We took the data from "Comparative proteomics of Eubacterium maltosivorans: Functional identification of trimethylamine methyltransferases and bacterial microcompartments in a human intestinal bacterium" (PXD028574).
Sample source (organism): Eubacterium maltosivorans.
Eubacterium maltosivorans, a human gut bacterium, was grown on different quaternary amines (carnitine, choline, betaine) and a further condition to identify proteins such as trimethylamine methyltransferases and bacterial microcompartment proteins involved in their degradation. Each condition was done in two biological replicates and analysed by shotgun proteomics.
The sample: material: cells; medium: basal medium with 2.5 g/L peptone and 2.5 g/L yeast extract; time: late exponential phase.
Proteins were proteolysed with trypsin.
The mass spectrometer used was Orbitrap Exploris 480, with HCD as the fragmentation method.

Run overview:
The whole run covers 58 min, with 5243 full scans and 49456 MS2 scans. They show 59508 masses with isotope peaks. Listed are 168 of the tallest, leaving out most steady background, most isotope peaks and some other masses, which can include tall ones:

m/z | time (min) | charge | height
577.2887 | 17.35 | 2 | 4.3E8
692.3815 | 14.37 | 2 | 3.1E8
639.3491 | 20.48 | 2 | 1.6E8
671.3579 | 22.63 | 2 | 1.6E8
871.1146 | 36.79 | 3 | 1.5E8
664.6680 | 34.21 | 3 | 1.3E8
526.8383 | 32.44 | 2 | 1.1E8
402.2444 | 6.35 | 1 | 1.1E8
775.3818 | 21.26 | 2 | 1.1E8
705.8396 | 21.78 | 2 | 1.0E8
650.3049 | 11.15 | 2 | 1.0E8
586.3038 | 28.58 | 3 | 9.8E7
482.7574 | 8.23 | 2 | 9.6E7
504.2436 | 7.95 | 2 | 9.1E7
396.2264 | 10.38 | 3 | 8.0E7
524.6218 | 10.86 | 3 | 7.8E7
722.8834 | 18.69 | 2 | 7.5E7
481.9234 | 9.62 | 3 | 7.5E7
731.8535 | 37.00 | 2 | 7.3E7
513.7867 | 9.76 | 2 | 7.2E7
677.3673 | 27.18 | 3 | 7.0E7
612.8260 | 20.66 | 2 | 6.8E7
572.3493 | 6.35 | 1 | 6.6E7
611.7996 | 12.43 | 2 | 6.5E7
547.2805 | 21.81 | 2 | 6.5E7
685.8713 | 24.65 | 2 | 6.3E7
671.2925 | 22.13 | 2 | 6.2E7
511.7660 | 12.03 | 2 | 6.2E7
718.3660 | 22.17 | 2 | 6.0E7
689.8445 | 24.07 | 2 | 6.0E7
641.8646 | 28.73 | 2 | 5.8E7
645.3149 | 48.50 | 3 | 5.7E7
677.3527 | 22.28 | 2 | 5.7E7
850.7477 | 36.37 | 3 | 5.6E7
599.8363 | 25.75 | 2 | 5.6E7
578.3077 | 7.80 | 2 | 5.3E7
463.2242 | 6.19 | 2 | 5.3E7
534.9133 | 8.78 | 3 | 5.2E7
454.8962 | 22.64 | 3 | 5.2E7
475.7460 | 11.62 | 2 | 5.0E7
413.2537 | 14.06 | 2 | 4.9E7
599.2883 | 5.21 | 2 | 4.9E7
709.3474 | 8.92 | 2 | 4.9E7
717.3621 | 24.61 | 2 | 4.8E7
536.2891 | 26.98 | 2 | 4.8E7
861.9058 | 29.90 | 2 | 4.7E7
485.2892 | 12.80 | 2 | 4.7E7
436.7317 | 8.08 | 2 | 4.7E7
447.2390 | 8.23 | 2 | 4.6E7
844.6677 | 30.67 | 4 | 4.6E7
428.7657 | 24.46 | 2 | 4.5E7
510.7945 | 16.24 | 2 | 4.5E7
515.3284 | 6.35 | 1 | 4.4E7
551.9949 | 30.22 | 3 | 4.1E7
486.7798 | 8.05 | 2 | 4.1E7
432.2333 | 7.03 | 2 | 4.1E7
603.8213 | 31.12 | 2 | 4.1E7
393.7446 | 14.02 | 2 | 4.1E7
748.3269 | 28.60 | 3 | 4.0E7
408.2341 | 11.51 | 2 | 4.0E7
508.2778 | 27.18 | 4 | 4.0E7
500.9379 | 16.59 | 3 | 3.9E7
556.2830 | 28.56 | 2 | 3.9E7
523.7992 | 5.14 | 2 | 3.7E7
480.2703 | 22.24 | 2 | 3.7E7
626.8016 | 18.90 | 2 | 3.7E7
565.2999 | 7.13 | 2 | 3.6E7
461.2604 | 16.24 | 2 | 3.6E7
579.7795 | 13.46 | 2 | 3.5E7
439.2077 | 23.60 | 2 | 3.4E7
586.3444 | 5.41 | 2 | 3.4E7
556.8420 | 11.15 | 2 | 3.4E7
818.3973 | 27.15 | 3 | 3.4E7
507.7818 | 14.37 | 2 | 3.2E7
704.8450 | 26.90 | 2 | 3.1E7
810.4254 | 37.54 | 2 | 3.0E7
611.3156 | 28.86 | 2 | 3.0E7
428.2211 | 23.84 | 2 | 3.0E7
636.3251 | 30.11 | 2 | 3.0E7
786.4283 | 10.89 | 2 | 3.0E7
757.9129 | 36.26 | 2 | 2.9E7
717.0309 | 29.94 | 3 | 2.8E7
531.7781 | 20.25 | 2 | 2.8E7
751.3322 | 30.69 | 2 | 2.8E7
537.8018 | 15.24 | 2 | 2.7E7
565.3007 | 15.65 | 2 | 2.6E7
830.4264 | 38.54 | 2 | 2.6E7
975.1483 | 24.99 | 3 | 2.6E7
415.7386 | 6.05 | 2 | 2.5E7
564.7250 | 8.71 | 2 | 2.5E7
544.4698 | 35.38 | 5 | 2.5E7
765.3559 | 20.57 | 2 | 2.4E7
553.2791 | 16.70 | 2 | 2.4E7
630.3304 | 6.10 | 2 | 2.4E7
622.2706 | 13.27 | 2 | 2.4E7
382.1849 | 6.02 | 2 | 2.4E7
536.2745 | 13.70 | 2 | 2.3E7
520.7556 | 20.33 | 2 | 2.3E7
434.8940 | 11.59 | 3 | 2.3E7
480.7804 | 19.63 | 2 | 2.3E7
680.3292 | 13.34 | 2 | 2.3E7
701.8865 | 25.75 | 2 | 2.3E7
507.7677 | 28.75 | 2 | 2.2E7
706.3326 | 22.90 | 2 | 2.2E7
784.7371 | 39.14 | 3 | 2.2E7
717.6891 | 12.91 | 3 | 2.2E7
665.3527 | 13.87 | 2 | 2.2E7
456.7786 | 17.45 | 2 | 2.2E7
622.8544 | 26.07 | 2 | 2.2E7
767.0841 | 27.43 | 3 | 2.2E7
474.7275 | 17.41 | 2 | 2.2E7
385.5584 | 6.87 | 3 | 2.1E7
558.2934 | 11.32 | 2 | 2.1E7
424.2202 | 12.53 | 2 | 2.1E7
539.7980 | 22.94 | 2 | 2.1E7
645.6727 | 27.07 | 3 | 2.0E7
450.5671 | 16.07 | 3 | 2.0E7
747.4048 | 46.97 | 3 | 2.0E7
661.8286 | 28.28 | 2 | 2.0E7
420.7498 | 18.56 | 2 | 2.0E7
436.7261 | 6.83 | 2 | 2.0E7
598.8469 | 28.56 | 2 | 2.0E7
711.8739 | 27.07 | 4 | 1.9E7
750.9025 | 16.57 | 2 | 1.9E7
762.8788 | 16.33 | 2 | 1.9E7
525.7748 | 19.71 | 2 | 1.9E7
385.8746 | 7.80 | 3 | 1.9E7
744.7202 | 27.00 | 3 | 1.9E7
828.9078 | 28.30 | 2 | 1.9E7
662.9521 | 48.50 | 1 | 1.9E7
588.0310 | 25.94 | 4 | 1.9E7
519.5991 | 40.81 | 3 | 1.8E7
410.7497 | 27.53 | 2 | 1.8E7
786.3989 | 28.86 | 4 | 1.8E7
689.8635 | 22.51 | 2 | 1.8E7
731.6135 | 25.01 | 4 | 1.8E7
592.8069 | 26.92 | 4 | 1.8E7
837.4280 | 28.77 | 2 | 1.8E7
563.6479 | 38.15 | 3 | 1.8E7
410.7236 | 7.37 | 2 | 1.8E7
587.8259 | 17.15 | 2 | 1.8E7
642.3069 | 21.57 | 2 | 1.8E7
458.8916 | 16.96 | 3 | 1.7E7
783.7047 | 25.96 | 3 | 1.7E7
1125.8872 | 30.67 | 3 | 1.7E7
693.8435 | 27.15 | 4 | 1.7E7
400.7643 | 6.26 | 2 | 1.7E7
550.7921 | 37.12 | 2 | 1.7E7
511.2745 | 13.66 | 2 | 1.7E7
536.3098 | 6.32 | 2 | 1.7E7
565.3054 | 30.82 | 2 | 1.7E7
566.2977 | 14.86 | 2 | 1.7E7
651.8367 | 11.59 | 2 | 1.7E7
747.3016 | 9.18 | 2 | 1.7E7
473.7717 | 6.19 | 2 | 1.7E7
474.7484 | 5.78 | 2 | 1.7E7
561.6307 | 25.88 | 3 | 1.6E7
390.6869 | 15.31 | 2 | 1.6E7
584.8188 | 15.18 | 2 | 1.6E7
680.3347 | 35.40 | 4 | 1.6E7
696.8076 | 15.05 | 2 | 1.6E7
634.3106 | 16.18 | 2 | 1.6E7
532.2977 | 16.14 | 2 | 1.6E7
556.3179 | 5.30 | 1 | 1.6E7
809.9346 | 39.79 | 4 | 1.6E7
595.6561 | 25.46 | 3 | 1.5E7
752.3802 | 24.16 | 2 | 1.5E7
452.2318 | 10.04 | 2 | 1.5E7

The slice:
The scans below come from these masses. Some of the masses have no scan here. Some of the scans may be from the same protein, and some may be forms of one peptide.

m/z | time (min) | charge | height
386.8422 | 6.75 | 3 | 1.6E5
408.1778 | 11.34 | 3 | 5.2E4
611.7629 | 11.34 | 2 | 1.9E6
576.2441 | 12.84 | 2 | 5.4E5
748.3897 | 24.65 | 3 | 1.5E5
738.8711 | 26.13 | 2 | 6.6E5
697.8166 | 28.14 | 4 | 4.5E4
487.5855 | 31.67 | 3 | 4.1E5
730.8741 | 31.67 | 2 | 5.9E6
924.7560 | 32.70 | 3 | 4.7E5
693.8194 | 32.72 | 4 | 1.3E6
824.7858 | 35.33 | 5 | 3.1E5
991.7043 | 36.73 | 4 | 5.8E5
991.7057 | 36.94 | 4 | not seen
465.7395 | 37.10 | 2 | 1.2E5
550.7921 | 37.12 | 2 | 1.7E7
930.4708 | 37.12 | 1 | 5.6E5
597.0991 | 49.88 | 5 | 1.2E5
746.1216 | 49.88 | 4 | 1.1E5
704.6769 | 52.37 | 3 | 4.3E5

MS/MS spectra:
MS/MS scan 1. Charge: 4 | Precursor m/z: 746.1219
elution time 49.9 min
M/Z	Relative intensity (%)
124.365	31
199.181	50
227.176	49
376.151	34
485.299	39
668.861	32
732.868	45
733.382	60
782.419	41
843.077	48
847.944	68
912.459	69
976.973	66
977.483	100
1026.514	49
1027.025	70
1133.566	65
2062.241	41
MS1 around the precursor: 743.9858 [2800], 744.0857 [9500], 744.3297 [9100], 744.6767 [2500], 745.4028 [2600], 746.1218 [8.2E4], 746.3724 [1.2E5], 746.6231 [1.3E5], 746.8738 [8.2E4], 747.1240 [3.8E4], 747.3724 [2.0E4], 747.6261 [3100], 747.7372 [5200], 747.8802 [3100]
Labelled peaks: y13++ 782.419, y14++ 847.944, y15++ 912.459, y16++ 976.973, y17++ 1026.514, y19++ 1133.566, b2 227.176, a2 199.181, internal DPY 376.151, y16++ M+1 977.483, y17++ M+1 1027.025
Call: LINDPYDVVEEMVEGYVKAHDRYVK
Assignment confidence: 0.90
Protein: Dihydroxyacetone kinase subunit DhaK (CPZ25_014550, A0A4P9CD33)

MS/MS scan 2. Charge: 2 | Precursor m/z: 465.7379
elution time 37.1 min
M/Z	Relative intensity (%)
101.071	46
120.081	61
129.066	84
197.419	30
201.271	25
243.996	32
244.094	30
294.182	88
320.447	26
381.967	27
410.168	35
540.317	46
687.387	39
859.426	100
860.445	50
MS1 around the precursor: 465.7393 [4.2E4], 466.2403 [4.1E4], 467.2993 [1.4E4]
Labelled peaks: y2 294.182, y4 540.317, y5 687.387, y7 859.426, b2 129.066, b3 244.094, a2 101.071, internal DFF 410.168, immonium F 120.081
Call: AGDFFVFK
Assignment confidence: 0.99
Protein: Dihydroxyacetone kinase subunit DhaK (CPZ25_014550, A0A4P9CD33)

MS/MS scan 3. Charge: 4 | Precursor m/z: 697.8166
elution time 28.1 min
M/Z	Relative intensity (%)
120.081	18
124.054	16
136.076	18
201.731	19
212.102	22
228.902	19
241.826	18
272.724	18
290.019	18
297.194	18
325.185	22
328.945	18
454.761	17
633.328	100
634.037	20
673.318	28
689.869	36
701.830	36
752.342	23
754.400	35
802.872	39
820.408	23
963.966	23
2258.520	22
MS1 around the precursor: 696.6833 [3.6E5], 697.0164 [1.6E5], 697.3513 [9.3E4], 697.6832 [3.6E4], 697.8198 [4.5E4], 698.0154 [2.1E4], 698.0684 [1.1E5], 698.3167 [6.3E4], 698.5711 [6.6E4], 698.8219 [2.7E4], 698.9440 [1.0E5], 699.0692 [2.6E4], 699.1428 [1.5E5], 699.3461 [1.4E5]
Labelled peaks: y12++ 633.328, y13++ 689.869, b3 212.102, b4 325.185, a4 297.194, immonium F 120.081
Call: GGPIFDM(+15.99)EDGDMEIGMGIHGEPGVRR
Assignment confidence: 0.30
Alternative assignments: GGPIFDMEDGDM(+15.99)EIGMGIHGEPGVRR [0.30]
Too few site-determining ions to place the modification firmly.
Protein: Dihydroxyacetone kinase subunit DhaK (CPZ25_014550, A0A4P9CD33), if the peptide is right

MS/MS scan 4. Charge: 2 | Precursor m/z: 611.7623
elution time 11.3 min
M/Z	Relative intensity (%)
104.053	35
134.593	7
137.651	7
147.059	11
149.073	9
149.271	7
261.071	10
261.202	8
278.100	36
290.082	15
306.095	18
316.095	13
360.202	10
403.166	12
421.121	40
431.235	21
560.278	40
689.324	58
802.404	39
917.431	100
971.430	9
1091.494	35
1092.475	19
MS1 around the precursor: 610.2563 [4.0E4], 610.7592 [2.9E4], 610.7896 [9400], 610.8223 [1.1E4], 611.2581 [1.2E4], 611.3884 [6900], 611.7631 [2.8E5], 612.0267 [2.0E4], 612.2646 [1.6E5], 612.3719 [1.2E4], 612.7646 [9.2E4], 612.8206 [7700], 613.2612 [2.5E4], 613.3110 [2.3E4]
Labelled peaks: y3 360.202, y4 431.235, y5 560.278, y6 689.324, y7 802.404, y8 917.431, y9 1091.494, b2 306.095, b3 421.121, a2 278.100, internal C(+71.04)D 290.082, internal C(+71.04)DL 403.166, immonium M 104.053
Call: MC(+71.04)DLEEAQGR
Assignment confidence: 0.90
Protein: Dihydroxyacetone kinase subunit DhaK (CPZ25_014550, A0A4P9CD33)

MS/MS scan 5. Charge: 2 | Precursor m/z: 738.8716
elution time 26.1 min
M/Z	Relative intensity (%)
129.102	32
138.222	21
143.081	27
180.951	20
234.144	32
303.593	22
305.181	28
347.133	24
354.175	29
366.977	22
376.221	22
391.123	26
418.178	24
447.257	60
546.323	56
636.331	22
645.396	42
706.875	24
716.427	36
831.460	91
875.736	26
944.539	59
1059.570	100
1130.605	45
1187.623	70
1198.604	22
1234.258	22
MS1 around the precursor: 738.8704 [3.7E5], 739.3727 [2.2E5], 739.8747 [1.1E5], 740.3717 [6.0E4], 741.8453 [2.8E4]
Labelled peaks: y2 234.144, y3 305.181, y4 376.221, y5 447.257, y6 546.323, y7 645.396, y8 716.427, y9 831.460, y10 944.539, y11 1059.570, y12 1130.605, y13 1187.623, b2 143.081, b4 347.133, b5 418.178, y1-H2O 129.102, b5-CH4SO 354.175, precursor-CH4SO++ 706.875
Call: AAM(+15.99)GADLDAVVAAASK
Assignment confidence: 0.99
Protein: Dihydroxyacetone kinase subunit DhaK (CPZ25_014550, A0A4P9CD33)

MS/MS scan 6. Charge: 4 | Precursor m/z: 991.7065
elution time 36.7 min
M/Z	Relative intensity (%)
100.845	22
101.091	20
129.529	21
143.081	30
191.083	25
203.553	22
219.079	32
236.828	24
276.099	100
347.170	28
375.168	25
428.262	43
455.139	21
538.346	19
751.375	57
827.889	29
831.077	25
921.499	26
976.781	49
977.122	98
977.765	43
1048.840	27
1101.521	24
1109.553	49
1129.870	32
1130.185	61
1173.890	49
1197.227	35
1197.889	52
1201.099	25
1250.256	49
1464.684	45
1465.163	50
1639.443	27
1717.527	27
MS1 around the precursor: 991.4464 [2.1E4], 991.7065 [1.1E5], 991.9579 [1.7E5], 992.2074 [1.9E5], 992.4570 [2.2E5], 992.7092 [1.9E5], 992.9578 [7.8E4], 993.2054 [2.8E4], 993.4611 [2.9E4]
Labelled peaks: y4 428.262, y7 751.375, y9 921.499, y11 1109.553, y16++ 827.889, y28++ 1464.684, y28+++ 976.781, y33+++ 1129.870, y35+++ 1197.227, b2 219.079, b3 276.099, b4 375.168, a2 191.083, y28+++ M+1 977.122
Call: SMGVAMSSATLPSKGGPIFDMEDGDMEIGMGIHGEPGVR
Assignment confidence: 0.90
Protein: Dihydroxyacetone kinase subunit DhaK (CPZ25_014550, A0A4P9CD33)

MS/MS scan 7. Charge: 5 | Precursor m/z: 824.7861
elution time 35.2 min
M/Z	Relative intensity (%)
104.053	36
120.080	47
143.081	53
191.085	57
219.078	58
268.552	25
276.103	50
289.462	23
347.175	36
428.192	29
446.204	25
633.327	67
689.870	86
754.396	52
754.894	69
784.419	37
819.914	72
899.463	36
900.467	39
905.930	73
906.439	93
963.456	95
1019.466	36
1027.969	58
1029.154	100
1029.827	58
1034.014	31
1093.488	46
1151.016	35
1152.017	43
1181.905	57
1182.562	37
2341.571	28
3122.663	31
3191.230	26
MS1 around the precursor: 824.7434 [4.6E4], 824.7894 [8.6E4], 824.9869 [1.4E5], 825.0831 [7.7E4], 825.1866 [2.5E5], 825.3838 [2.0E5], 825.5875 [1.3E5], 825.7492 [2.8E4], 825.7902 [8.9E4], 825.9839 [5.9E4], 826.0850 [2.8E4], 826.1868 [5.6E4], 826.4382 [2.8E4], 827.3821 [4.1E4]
Against scan 6, this peptide measures about 156.10 Da heavier. Recurring here: scan 6's b2 and b3. Moved by the same mass, divided by the ion's charge: scan 6's y16++ to 905.930 (y17++ here), y33+++ to 1181.905 (y34+++ here).
Labelled peaks: y12++ 633.327, y13++ 689.870, y14++ 754.396, y15++ 819.914, y17++ 905.930, y18++ 963.456, y19++ 1027.969, y20++ 1093.488, y21++ 1151.016, y34+++ 1181.905, b2 219.078, b3 276.103, b5 446.204, y19-NH3++ 1019.466, b5-H2O 428.192, a2 191.085, immonium M 104.053, immonium F 120.080, y14++ M+1 754.894, y17++ M+1 906.439
Call: SMGVAMSSATLPSKGGPIFDMEDGDMEIGMGIHGEPGVRR
Assignment confidence: 0.90
Protein: Dihydroxyacetone kinase subunit DhaK (CPZ25_014550, A0A4P9CD33)

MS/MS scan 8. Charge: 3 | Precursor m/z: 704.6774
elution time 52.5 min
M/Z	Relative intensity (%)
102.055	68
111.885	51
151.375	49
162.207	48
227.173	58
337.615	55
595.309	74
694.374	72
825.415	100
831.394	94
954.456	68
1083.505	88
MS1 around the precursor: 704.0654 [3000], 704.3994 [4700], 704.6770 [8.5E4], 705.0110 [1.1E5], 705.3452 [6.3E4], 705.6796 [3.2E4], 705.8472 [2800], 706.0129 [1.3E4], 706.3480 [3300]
Labelled peaks: y5 595.309, y6 694.374, y7 825.415, y8 954.456, y9 1083.505, b2 227.173, b7 831.394, immonium E 102.055
Call: LINDPYDVVEEMVEGYVK
Assignment confidence: 0.90
Protein: Dihydroxyacetone kinase subunit DhaK (CPZ25_014550, A0A4P9CD33)

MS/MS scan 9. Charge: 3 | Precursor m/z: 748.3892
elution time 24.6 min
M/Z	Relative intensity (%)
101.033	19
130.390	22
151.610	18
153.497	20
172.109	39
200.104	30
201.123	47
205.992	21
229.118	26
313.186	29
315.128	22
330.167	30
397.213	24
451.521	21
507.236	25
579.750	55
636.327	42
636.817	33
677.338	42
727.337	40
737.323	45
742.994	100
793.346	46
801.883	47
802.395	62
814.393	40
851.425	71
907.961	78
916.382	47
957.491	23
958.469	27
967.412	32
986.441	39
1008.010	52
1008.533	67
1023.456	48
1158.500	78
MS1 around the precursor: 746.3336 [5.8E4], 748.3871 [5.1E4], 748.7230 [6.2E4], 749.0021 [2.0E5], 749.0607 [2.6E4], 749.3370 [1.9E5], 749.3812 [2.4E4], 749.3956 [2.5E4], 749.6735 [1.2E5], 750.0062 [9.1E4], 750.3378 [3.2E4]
Labelled peaks: y11++ 636.327, y14++ 801.883, y15++ 851.425, y16++ 907.961, y17++ 957.491, y18++ 1008.010, b2 229.118, b3 330.167, a2 201.123
Call: VETVLVTDDVVSSENIPDRR
Assignment confidence: 0.90
Protein: Dihydroxyacetone kinase subunit DhaK (CPZ25_014550, A0A4P9CD33)
Likely also present: QALTDMDQAIGDGDHGINMSR (3+, m/z 749.00): b2 200.104, b3 313.186, y6 677.338, y7 814.393, y9 986.441

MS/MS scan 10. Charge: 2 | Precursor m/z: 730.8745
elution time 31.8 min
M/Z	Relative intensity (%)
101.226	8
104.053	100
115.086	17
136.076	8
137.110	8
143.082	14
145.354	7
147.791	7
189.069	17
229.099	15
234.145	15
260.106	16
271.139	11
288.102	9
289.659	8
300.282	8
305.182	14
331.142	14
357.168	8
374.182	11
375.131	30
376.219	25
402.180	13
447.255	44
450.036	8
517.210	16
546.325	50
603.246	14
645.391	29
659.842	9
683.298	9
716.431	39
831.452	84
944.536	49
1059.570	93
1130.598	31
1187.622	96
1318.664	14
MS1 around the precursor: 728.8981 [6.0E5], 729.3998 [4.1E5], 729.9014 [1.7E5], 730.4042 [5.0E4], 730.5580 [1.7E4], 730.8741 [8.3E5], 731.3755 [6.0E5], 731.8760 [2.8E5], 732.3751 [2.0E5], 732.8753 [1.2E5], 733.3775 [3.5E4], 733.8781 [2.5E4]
Relative to scan 5, this peptide measures about 15.99 Da lighter. The peaks in common include scan 5's y6, y7, y8, y9, y10, y11, y12 and y13. Shifted by that mass: that scan's b4 to 331.142, b5 to 402.180.
Labelled peaks: y2 234.145, y3 305.182, y4 376.219, y5 447.255, y6 546.325, y7 645.391, y8 716.431, y9 831.452, y10 944.536, y11 1059.570, y12 1130.598, y13 1187.622, y14 1318.664, y14++ 659.842, b2 143.082, b4 331.142, b5 402.180, b6 517.210, a2 115.086, a5 374.182, internal MG 189.069, internal AMG 260.106, internal MGAD 375.131, immonium M 104.053
Call: AAMGADLDAVVAAASK
Assignment confidence: 0.99
Protein: Dihydroxyacetone kinase subunit DhaK (CPZ25_014550, A0A4P9CD33)

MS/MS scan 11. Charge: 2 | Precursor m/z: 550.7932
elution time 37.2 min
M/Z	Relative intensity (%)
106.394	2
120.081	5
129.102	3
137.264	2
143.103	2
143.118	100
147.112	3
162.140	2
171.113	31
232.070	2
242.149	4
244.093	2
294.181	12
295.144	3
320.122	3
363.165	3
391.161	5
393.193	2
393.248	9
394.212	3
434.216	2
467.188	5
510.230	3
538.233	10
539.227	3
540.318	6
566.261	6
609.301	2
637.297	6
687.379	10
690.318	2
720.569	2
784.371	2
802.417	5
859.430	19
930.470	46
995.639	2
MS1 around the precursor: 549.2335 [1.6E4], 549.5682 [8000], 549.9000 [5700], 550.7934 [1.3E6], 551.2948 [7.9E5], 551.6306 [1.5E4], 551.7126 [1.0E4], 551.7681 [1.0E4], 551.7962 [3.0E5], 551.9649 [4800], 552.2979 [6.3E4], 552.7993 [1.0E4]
Relative to scan 2, this peptide measures about 170.11 Da heavier. The two peak together, so the shorter may have broken off the longer in the ion source. The peaks in common include scan 2's y2, y4, y5 and y7.
Labelled peaks: y1 147.112, y2 294.181, y3 393.248, y4 540.318, y5 687.379, y6 802.417, y7 859.430, y8 930.470, b2 171.113, b3 242.149, y1-H2O 129.102, y6-NH3++ 393.193, b7-H2O 690.318, a2 143.118, internal AGD 244.093, internal FF 295.144, internal GDF 320.122, internal AGDF 391.161, internal FFV 394.212, internal GDFF 467.188, immonium F 120.081
Call: GIAGDFFVFK
Assignment confidence: 0.99
Protein: Dihydroxyacetone kinase subunit DhaK (CPZ25_014550, A0A4P9CD33)

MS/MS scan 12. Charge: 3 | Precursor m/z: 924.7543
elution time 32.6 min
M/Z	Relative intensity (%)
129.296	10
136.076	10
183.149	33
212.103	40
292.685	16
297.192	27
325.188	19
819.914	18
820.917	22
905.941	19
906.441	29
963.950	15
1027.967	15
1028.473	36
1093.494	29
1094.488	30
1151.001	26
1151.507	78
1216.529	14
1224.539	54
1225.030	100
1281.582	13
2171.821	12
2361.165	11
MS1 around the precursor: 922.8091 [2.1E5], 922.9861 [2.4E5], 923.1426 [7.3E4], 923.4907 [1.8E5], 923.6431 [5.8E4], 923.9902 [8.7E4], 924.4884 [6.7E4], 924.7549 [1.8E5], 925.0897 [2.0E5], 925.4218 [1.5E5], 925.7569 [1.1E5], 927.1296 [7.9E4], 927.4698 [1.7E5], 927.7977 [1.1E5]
Compared with scan 7, this peptide measures about 1347.65 Da lighter. Shared peaks include that scan's y15++, y17++, y19++, y20++ and y21++.
Labelled peaks: y5++ 292.685, y15++ 819.914, y17++ 905.941, y19++ 1027.967, y20++ 1093.494, y21++ 1151.001, y22++ 1224.539, b3 212.103, b4 325.188, a4 297.192, y17++ M+1 906.441, y19++ M+1 1028.473
Call: GGPIFDMEDGDMEIGMGIHGEPGVRR
Assignment confidence: 0.90
Protein: Dihydroxyacetone kinase subunit DhaK (CPZ25_014550, A0A4P9CD33)

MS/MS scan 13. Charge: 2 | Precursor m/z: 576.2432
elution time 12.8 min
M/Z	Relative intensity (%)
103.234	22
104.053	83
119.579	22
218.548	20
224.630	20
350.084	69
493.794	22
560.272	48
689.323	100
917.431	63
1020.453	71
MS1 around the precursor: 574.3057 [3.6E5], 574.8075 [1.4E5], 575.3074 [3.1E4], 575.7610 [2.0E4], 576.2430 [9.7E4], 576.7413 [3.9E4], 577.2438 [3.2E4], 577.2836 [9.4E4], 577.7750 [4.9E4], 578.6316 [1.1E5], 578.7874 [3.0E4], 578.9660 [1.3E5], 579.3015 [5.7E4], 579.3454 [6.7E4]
Relative to scan 4, this peptide measures about 71.04 Da lighter. Shared peaks include that scan's y5, y6 and y8. Moved by the same mass: that scan's b3 to 350.084, y9 to 1020.453.
Labelled peaks: y5 560.272, y6 689.323, y8 917.431, y9 1020.453, b3 350.084, immonium M 104.053
Call: MCDLEEAQGR
Assignment confidence: 0.99
Protein: Dihydroxyacetone kinase subunit DhaK (CPZ25_014550, A0A4P9CD33)

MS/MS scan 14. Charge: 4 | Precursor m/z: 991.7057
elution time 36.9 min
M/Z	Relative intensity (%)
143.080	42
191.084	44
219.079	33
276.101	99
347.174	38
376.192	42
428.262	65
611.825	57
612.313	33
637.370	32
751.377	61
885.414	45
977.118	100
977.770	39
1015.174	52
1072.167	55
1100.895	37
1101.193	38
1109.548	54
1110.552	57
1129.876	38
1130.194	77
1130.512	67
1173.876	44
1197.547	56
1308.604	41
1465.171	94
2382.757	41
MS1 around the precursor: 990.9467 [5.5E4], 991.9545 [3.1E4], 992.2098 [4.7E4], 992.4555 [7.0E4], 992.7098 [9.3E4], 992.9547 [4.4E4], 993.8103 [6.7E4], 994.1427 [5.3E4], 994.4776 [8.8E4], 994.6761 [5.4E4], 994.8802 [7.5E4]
The same precursor as scan 6 and at about the same time. Shared peaks include that scan's b2, b3, y4, y7, y11 and y33+++.
Labelled peaks: y4 428.262, y7 751.377, y7++ 376.192, y11 1109.548, y12++ 611.825, y17++ 885.414, y25++ 1308.604, y33+++ 1129.876, b2 219.079, b3 276.101, a2 191.084, y11 M+1 1110.552
Call: SMGVAMSSATLPSKGGPIFDMEDGDMEIGMGIHGEPGVR
Assignment confidence: 0.60
Protein: Dihydroxyacetone kinase subunit DhaK (CPZ25_014550, A0A4P9CD33), if the peptide is right

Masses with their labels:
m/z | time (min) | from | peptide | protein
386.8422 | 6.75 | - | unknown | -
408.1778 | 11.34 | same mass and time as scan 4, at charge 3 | MC(+71.04)DLEEAQGR | Dihydroxyacetone kinase subunit DhaK (A0A4P9CD33)
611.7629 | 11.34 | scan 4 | MC(+71.04)DLEEAQGR | Dihydroxyacetone kinase subunit DhaK (A0A4P9CD33)
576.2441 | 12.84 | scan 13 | MCDLEEAQGR | Dihydroxyacetone kinase subunit DhaK (A0A4P9CD33)
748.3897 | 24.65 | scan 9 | VETVLVTDDVVSSENIPDRR | Dihydroxyacetone kinase subunit DhaK (A0A4P9CD33)
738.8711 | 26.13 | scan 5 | AAM(+15.99)GADLDAVVAAASK | Dihydroxyacetone kinase subunit DhaK (A0A4P9CD33)
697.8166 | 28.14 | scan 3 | GGPIFDM(+15.99)EDGDMEIGMGIHGEPGVRR (only a guess) | Dihydroxyacetone kinase subunit DhaK (A0A4P9CD33), if the peptide is right
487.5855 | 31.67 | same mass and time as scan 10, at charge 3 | AAMGADLDAVVAAASK | Dihydroxyacetone kinase subunit DhaK (A0A4P9CD33)
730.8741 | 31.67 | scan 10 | AAMGADLDAVVAAASK | Dihydroxyacetone kinase subunit DhaK (A0A4P9CD33)
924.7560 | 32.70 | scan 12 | GGPIFDMEDGDMEIGMGIHGEPGVRR | Dihydroxyacetone kinase subunit DhaK (A0A4P9CD33)
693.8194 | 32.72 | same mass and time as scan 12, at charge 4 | GGPIFDMEDGDMEIGMGIHGEPGVRR | Dihydroxyacetone kinase subunit DhaK (A0A4P9CD33)
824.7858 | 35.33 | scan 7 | SMGVAMSSATLPSKGGPIFDMEDGDMEIGMGIHGEPGVRR | Dihydroxyacetone kinase subunit DhaK (A0A4P9CD33)
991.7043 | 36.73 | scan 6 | SMGVAMSSATLPSKGGPIFDMEDGDMEIGMGIHGEPGVR | Dihydroxyacetone kinase subunit DhaK (A0A4P9CD33)
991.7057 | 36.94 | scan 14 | SMGVAMSSATLPSKGGPIFDMEDGDMEIGMGIHGEPGVR (uncertain) | Dihydroxyacetone kinase subunit DhaK (A0A4P9CD33), if the peptide is right
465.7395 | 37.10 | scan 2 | AGDFFVFK | Dihydroxyacetone kinase subunit DhaK (A0A4P9CD33)
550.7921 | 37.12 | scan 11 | GIAGDFFVFK | Dihydroxyacetone kinase subunit DhaK (A0A4P9CD33)
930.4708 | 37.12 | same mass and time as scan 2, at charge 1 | AGDFFVFK | Dihydroxyacetone kinase subunit DhaK (A0A4P9CD33)
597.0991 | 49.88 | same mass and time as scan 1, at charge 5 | LINDPYDVVEEMVEGYVKAHDRYVK | Dihydroxyacetone kinase subunit DhaK (A0A4P9CD33)
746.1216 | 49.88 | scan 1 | LINDPYDVVEEMVEGYVKAHDRYVK | Dihydroxyacetone kinase subunit DhaK (A0A4P9CD33)
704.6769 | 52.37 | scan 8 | LINDPYDVVEEMVEGYVK | Dihydroxyacetone kinase subunit DhaK (A0A4P9CD33)

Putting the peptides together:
- Scans 1, 2, 4, 5, 6, 7, 8, 9, 10, 11, 12 and 13: 10 peptides of Dihydroxyacetone kinase subunit DhaK (CPZ25_014550, A0A4P9CD33). These scans cover residues 4-38, 133-162, 168-183 and 190-229 of its 336 residues. Scans 3 and 14 may belong here too.